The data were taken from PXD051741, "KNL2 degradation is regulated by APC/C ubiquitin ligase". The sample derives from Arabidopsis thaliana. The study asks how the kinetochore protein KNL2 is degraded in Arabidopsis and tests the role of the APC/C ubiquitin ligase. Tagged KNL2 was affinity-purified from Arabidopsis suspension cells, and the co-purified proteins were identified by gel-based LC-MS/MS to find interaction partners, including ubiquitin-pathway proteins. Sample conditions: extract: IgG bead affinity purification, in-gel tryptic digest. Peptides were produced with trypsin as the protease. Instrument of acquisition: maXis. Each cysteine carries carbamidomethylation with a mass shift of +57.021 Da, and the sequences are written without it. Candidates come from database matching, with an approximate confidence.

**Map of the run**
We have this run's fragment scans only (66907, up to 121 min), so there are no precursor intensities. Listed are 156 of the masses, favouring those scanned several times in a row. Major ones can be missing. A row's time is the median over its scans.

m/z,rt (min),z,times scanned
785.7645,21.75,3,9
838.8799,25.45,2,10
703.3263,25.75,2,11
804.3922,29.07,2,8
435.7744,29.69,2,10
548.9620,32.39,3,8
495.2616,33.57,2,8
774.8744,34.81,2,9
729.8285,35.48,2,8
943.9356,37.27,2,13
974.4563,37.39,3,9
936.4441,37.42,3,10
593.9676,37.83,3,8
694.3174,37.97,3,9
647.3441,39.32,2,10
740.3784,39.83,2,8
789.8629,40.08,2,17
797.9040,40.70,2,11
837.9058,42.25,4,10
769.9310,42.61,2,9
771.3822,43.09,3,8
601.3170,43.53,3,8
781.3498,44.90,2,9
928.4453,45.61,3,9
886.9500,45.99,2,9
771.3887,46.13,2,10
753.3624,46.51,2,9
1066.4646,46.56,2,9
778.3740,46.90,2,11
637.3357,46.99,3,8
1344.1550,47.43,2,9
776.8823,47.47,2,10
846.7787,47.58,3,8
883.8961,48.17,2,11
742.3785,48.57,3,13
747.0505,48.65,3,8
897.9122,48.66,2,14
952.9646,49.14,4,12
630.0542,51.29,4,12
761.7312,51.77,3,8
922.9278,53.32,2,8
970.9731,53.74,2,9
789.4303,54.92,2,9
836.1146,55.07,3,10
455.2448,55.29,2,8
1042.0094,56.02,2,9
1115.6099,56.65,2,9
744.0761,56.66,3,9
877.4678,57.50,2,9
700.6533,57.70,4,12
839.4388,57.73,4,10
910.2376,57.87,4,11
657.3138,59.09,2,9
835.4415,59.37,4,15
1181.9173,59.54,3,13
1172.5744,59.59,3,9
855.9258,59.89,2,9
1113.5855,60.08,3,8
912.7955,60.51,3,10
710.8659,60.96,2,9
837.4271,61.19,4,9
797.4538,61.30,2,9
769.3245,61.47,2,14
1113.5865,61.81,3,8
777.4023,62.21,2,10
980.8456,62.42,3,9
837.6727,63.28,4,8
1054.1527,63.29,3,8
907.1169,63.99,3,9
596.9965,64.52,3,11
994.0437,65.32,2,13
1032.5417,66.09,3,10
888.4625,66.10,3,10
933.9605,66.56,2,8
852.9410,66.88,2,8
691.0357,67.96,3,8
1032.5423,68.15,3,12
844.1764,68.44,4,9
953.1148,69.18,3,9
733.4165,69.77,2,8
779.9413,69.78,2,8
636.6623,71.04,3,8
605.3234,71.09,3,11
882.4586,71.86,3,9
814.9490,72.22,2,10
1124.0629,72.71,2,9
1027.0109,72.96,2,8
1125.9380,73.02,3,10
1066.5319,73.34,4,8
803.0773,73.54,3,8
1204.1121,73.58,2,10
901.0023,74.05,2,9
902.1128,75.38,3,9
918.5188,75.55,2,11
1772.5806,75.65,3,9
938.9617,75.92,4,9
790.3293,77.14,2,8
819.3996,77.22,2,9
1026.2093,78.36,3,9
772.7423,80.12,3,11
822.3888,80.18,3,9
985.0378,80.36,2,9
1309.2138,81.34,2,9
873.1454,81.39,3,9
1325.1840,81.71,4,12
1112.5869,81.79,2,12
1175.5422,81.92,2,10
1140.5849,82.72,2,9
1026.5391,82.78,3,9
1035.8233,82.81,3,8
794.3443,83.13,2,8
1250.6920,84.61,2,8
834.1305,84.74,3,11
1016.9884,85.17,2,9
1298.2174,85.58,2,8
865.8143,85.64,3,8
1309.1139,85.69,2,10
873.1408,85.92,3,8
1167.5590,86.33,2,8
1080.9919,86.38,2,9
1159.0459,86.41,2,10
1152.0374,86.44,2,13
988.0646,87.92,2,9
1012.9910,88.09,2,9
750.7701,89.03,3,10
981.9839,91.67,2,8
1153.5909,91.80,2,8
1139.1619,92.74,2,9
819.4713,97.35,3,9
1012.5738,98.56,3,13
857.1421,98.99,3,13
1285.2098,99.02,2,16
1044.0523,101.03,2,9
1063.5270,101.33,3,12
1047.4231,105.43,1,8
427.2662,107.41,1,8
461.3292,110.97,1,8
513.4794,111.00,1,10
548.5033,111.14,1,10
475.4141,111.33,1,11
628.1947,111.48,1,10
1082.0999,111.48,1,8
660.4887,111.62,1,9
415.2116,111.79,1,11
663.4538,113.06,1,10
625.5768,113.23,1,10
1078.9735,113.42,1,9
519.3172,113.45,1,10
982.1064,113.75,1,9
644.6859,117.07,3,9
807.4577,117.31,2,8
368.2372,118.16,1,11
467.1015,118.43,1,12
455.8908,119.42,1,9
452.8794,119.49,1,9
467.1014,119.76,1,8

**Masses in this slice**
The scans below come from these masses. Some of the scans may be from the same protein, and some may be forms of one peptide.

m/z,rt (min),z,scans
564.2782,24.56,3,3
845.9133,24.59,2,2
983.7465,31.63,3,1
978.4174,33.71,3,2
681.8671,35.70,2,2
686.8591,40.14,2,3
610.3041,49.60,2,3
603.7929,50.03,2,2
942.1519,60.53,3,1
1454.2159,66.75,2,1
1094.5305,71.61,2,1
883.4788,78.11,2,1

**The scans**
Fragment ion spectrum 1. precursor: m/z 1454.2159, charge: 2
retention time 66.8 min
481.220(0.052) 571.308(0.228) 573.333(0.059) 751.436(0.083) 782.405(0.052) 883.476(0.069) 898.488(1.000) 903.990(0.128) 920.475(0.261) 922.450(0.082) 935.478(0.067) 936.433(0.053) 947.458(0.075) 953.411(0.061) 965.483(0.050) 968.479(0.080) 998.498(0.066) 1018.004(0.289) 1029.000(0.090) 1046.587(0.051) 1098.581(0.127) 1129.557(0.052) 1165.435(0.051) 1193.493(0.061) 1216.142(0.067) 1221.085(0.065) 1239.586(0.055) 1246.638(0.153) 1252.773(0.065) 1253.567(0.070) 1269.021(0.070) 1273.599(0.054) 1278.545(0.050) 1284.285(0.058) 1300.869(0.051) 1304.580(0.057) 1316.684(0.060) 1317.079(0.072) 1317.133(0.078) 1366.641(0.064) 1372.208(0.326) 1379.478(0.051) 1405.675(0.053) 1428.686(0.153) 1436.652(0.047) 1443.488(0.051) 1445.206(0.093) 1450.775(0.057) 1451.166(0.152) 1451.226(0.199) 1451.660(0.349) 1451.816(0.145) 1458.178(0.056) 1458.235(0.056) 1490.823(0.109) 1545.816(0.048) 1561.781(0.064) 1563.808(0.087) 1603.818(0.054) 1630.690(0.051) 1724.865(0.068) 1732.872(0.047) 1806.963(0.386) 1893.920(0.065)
Potential peptides:
1) TLSSTAQTTIEIDSLYGGADFYSPITR 60%
Identified fragments:
ion	m/z
y5+	573.333
y7+	883.476
y8+	998.498
b12+	1246.638
p-H2O++	1445.206
b15+	1561.781
b16+	1724.865

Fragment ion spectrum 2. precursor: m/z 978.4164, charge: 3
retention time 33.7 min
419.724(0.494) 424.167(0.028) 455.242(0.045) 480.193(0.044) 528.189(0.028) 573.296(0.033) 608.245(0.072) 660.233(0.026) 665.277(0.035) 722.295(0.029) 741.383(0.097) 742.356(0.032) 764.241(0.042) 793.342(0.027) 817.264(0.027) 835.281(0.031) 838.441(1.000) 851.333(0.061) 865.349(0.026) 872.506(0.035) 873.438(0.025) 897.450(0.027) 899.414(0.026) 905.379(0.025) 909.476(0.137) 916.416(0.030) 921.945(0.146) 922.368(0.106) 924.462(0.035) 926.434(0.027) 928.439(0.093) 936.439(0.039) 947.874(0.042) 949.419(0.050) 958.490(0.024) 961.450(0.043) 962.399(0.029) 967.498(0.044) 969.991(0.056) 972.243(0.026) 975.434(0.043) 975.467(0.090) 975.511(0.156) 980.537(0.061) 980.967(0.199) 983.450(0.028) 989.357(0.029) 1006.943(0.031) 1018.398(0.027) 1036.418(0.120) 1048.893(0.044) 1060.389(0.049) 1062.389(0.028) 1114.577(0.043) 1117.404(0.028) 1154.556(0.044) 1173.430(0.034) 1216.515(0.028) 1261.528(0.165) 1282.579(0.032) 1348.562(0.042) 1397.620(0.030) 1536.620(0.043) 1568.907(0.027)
Potential peptides:
1) MYQGGAGGEAGGPGASGMDEDEAPPASGGAGPK 90%
Identified fragments:
ion	m/z
y10++	419.724
y11++	455.242
b4+	480.193
y7+	573.296
b6+	608.245
b7+	665.277
b8+	722.295
y9+	741.383
y17++	793.342
y10+	838.441
b9+	851.333
y11+	909.476
b10+	922.368
y21++	949.419
b12-H2O+	1018.398
b12+	1036.418
b15+	1261.528
y14+	1282.579
b16+	1348.562
y15+	1397.620
b18+	1536.620

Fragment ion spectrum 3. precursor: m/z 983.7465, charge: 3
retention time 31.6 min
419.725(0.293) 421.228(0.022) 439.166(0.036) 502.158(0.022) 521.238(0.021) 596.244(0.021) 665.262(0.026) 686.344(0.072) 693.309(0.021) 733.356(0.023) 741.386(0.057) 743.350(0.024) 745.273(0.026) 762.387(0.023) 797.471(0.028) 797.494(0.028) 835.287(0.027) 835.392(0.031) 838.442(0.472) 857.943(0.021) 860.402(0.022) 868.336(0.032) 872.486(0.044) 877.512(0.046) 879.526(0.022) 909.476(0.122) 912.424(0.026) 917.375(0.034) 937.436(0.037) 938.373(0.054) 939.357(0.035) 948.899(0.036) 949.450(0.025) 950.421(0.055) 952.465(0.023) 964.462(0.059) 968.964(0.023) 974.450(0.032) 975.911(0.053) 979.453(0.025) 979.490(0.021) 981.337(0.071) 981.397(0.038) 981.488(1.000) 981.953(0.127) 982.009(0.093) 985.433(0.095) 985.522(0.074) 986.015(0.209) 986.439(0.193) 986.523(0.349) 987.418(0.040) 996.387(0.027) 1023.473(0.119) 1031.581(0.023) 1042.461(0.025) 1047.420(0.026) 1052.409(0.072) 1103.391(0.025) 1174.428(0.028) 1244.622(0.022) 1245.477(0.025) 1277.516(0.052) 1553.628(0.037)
Against scan 2, the neutral mass is about 15.99 Da heavier. Shared peaks include that scan's y9+, y10+, y10++ and y11+. Moved by the same mass: scan 2's b10+ to 938.373, b12+ to 1052.409, b15+ to 1277.516.
Potential peptides:
1) M[+15.9949]YQGGAGGEAGGPGASGMDEDEAPPASGGAGPK 60%
Identified fragments:
ion	m/z
y10++	419.725
b3+	439.166
y9+	741.386
y10+	838.442
y11+	909.476
b10+	938.373
b12+	1052.409
b15+	1277.516

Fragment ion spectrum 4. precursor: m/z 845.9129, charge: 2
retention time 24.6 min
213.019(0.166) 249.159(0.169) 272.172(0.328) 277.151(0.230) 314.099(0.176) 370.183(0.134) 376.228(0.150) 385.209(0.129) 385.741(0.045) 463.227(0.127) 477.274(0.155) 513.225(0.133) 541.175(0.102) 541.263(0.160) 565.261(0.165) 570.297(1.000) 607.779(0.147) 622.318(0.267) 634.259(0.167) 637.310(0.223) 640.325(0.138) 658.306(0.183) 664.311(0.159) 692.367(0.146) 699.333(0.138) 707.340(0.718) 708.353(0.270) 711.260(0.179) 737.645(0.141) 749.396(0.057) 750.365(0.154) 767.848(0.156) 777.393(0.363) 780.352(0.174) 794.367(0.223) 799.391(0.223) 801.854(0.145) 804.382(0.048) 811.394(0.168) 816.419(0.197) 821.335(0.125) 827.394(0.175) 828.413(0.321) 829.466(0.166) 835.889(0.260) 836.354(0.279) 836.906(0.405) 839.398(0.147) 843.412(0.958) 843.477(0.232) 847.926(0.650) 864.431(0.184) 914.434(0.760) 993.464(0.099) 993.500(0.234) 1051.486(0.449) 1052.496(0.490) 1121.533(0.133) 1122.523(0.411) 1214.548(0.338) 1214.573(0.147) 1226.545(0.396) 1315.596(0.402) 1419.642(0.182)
Potential peptides:
1) YLVTYHSQEPSNPR 99%
Identified fragments:
ion	m/z
a2+	249.159
y2+	272.172
b2+	277.151
b3+	376.228
b4+	477.274
y5+	570.297
y10++	607.779
b5-H2O+	622.318
b5+	640.325
y11++	658.306
y6+	699.333
a6+	749.396
b6+	777.393
y7+	827.394
p-H2O++	836.906
b7+	864.431
y8+	914.434
y9+	1051.486
y9+ isotope	1052.496
b9+	1121.533
y10+	1214.548
y11+	1315.596
b12+	1419.642

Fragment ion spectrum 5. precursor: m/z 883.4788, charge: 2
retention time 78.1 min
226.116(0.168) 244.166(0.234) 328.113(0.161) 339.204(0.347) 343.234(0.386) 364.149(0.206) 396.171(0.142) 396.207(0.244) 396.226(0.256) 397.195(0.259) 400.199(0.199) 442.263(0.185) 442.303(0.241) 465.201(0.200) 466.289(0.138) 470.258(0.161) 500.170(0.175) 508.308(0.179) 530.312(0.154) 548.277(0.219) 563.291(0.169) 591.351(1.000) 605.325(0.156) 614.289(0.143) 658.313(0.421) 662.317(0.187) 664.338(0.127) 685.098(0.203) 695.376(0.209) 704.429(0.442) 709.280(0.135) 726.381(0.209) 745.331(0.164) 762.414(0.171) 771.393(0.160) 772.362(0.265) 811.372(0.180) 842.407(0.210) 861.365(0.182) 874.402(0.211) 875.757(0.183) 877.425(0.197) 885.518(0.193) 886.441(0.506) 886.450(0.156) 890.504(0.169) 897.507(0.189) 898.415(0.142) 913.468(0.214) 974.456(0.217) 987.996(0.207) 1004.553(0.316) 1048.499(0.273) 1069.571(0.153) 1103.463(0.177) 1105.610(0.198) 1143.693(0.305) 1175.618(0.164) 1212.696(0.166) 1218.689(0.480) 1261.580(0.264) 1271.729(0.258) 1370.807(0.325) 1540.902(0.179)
Potential peptides:
1) IASEFLTNWLPFLSK 90%
Identified fragments:
ion	m/z
a3+	244.166
int. SEF	364.149
b5+	548.277
y5+	591.351
y6+	704.429
b7+	762.414
y7+	890.504
y8+	1004.553
y9+	1105.610
b10+	1175.618
y10+	1218.689

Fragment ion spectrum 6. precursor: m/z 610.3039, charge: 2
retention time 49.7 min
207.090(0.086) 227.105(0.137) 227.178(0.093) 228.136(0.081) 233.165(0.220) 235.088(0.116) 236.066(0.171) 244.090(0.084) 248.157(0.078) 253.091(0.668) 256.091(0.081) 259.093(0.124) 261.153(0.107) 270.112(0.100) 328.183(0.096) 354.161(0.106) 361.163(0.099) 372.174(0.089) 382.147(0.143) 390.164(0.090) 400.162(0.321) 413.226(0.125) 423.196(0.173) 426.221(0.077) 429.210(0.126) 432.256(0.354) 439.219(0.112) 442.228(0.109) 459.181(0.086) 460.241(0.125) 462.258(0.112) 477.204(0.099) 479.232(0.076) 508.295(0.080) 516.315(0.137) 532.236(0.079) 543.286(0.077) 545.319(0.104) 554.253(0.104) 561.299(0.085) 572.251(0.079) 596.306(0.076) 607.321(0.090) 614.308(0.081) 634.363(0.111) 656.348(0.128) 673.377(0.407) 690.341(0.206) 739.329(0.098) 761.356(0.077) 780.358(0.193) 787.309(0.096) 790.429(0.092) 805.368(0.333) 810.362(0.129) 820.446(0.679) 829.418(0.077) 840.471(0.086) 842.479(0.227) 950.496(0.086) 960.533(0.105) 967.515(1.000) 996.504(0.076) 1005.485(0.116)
Potential peptides:
1) DHFFQLAWR 99%
Identified fragments:
ion	m/z
b2+	253.091
b3-H2O+	382.147
b3+	400.162
y4+	545.319
y5-NH3+	656.348
y5+	673.377
y6+	820.446
y7-NH3+	950.496
y7+	967.515

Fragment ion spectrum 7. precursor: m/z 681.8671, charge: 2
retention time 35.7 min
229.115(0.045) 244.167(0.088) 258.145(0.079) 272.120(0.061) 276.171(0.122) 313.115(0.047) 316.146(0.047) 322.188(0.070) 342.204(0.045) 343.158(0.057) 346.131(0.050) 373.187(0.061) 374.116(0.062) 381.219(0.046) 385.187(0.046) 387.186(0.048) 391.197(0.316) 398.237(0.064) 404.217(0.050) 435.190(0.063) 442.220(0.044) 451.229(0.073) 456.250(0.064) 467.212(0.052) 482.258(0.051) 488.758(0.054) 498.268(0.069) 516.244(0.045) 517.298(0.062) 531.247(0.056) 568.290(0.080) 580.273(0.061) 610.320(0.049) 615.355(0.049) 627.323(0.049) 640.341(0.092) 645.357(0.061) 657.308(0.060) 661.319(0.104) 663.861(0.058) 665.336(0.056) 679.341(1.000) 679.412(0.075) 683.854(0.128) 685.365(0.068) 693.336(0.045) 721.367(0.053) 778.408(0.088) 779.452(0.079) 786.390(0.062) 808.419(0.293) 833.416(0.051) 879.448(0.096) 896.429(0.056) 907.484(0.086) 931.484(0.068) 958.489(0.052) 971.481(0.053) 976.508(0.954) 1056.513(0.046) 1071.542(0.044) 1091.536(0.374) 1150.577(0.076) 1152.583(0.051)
Potential peptides:
1) IVDQVYQLQEK 90%
Identified fragments:
ion	m/z
y2-H2O+	258.145
y3-NH3+	387.186
y3+	404.217
b4+	456.250
y4+	517.298
y5+	645.357
y6+	808.419
y7+	907.484
y9+	1150.577

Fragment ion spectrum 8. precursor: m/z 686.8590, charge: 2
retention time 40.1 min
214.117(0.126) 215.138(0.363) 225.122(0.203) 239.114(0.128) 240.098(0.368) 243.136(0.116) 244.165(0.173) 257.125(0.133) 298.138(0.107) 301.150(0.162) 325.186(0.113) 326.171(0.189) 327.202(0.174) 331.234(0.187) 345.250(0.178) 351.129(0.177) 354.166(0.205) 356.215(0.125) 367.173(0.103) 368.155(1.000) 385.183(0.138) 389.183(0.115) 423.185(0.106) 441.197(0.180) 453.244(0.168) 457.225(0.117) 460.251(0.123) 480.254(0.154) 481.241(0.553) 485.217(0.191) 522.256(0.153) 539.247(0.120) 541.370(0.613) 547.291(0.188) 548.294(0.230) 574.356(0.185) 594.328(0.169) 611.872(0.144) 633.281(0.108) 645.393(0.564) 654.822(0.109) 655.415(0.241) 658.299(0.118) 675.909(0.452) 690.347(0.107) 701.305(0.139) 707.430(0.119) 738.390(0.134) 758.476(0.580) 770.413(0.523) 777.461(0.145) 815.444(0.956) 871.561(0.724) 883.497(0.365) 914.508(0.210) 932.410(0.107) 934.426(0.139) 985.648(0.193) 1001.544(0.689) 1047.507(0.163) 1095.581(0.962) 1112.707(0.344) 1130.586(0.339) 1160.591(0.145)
Potential peptides:
1) ELESVCNPIIAK 99%
Identified fragments:
ion	m/z
a2+	215.138
b2-H2O+	225.122
b2+	243.136
int. NPI	325.186
y3+	331.234
b3-H2O+	354.166
b4-H2O+	441.197
int. CNPI	485.217
y5+	541.370
y6+	655.415
y7+	815.444
y8+	914.508
y9+	1001.544
y10+	1130.586

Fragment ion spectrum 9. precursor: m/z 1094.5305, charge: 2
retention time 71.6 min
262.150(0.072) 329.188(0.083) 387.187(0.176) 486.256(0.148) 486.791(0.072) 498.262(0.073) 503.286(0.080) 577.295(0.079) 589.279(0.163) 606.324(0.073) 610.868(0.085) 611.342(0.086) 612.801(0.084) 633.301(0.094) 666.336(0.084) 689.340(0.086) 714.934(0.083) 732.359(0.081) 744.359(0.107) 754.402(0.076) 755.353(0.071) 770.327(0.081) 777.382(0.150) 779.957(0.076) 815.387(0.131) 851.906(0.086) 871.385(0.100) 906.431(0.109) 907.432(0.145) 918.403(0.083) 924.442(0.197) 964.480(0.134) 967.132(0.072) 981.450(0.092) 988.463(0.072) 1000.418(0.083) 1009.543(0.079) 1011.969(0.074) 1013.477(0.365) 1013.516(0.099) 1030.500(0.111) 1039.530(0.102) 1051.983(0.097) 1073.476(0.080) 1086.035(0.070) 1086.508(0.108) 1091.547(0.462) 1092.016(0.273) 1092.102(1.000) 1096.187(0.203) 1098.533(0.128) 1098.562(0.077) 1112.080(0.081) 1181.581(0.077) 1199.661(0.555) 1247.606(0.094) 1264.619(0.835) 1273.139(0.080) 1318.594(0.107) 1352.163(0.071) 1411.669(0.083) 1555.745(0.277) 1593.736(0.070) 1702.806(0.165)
Potential peptides:
1) GSEIVFGSFPEDFSSVLQSR 90%
Identified fragments:
ion	m/z
y2+	262.150
b4+	387.187
b5+	486.256
y4+	503.286
b8+	777.382
y15++	851.906
b9-H2O+	906.431
b9+	924.442
y18-H2O++	1013.516
p-NH3++	1086.035
y11-NH3+	1247.606
y11+	1264.619
y12+	1411.669
y14+	1555.745
y15+	1702.806

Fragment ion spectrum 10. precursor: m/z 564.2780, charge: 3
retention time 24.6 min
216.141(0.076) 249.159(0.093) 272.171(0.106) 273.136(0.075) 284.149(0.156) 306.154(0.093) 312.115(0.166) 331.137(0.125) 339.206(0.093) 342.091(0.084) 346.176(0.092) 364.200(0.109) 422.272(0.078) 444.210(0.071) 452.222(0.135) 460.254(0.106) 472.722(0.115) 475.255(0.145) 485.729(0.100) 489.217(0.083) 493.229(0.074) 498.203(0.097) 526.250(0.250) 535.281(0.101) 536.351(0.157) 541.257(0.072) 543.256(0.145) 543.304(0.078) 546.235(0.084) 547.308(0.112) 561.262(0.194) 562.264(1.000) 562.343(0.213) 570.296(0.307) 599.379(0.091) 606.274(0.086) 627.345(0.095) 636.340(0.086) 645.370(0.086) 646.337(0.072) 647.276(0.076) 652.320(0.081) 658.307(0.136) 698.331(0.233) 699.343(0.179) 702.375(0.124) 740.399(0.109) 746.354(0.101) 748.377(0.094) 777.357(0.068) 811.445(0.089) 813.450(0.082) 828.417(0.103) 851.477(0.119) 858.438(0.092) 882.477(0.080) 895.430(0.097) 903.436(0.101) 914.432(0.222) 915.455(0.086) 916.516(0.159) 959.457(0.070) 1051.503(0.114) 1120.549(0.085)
Same neutral mass as scan 4, at another charge and at about the same time. Recurring here: scan 4's y2+, y5+, y6+, y8+, y9+ and y11++.
Potential peptides:
1) YLVTYHSQEPSNPR 90%
Identified fragments:
ion	m/z
a2+	249.159
y2+	272.171
y9++	526.250
b9++	561.262
y5+	570.296
y11++	658.307
y6+	699.343
y8+	914.432
y9+	1051.503

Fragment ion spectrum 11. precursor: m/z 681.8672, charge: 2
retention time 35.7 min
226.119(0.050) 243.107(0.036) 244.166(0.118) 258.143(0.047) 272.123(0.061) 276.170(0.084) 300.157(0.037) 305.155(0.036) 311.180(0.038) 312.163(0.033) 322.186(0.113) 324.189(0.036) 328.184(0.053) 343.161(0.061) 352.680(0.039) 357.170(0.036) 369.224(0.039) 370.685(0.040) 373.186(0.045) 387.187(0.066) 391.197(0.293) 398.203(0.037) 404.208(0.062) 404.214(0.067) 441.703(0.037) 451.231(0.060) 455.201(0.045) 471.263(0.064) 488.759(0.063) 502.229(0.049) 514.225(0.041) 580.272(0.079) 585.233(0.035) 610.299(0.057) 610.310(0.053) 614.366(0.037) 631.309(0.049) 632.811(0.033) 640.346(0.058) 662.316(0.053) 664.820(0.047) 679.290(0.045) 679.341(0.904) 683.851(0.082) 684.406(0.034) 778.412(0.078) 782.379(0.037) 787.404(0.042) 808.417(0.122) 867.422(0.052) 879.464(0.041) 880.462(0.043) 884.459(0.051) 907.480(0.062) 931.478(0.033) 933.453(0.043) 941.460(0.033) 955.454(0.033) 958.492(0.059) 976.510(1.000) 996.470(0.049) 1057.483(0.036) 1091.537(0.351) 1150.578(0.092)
Same precursor as scan 7 and at about the same time. The peaks in common include that scan's y3+, y6+, y7+ and y9+.
Potential peptides:
1) IVDQVYQLQEK 90%
Identified fragments:
ion	m/z
y2-H2O+	258.143
b3+	328.184
y3-NH3+	387.187
y3+	404.214
y6+	808.417
y7+	907.480
y9+	1150.578

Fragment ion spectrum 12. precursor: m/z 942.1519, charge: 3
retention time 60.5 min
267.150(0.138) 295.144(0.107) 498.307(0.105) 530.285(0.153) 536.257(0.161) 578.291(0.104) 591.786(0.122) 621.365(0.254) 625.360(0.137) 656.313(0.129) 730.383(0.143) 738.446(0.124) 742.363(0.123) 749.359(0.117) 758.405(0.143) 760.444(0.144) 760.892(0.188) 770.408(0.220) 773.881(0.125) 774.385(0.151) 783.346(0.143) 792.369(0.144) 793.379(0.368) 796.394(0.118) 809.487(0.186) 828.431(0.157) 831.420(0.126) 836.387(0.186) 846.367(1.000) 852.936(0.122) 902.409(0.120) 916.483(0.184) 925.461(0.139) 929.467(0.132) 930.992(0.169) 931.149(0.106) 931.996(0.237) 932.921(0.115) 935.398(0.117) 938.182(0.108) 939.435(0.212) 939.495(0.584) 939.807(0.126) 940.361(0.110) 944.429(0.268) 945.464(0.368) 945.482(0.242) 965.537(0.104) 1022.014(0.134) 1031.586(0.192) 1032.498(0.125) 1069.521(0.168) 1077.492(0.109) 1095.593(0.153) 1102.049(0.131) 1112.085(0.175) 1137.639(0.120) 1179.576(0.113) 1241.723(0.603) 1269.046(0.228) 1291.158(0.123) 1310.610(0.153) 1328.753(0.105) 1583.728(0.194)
Potential peptides:
1) RPYWTESYVQWSPLGTYLVTLHK 90%
Identified fragments:
ion	m/z
y4+	498.307
b9++	591.786
y11++	621.365
b12++	792.369
b7-H2O+	902.409
y9+	1031.586
y11+	1241.723
b10+	1310.610
y12+	1328.753
b12+	1583.728

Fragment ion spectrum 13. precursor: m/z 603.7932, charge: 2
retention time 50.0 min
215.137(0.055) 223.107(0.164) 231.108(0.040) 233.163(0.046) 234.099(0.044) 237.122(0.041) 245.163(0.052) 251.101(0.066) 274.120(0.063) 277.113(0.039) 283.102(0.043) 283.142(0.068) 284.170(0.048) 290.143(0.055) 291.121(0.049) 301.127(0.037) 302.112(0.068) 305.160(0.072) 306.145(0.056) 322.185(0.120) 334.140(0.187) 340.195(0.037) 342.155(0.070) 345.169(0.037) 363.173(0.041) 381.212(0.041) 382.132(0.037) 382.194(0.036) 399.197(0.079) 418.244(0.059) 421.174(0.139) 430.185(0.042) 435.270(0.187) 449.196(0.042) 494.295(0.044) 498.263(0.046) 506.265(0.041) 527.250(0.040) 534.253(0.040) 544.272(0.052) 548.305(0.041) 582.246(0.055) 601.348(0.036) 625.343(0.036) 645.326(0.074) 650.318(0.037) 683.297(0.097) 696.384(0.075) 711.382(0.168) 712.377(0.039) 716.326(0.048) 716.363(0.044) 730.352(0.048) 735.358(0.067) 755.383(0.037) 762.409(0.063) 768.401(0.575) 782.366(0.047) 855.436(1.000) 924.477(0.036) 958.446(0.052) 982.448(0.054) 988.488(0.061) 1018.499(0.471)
Potential peptides:
1) STYSGFELFR 99%
Identified fragments:
ion	m/z
int. YS-CO	223.107
int. YS	251.101
y2-NH3+	305.160
y2+	322.185
b3-H2O+	334.140
y3-NH3+	418.244
b4-H2O+	421.174
y3+	435.270
y5+	711.382
y6+	768.401
y7+	855.436
y8+	1018.499

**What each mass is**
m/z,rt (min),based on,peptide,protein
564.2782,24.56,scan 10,YLVTYHSQEPSNPR,TIF3B1
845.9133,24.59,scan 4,YLVTYHSQEPSNPR,TIF3B1
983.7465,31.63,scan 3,M[+15.9949]YQGGAGGEAGGPGASGMDEDEAPPASGGAGPK (uncertain),"HSP70-2, if the peptide is right"
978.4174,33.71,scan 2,MYQGGAGGEAGGPGASGMDEDEAPPASGGAGPK,HSP70-2
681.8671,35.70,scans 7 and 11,IVDQVYQLQEK,ALKBH9B
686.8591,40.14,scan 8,ELESVCNPIIAK,HSP70-2
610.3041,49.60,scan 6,DHFFQLAWR,TIF3B1
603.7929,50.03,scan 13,STYSGFELFR,TIF3B1
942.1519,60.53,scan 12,RPYWTESYVQWSPLGTYLVTLHK,TIF3B1
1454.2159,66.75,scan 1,TLSSTAQTTIEIDSLYGGADFYSPITR (uncertain),"HSP70-2, if the peptide is right"
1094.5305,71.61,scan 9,GSEIVFGSFPEDFSSVLQSR,ALKBH9B
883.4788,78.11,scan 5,IASEFLTNWLPFLSK,ALKBH9B

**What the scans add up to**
- Scans 2 and 8: 2 peptides of Heat shock 70 kDa protein 2 (HSP70-2, P22954). These scans cover residues 604-648 of its 653 residues. Scans 1 and 3 may belong here too.
- Scans 4, 6, 10, 12 and 13: 4 peptides of Eukaryotic translation initiation factor 3 subunit B (TIF3B1, Q9C5Z1). These scans cover residues 207-229, 263-276, 434-443 and 597-605 of its 712 residues.
- Scans 5, 7, 9 and 11: 3 peptides of RNA demethylase ALKBH9B (ALKBH9B, Q9SL49). These scans cover residues 17-31, 108-127 and 231-241 of its 507 residues.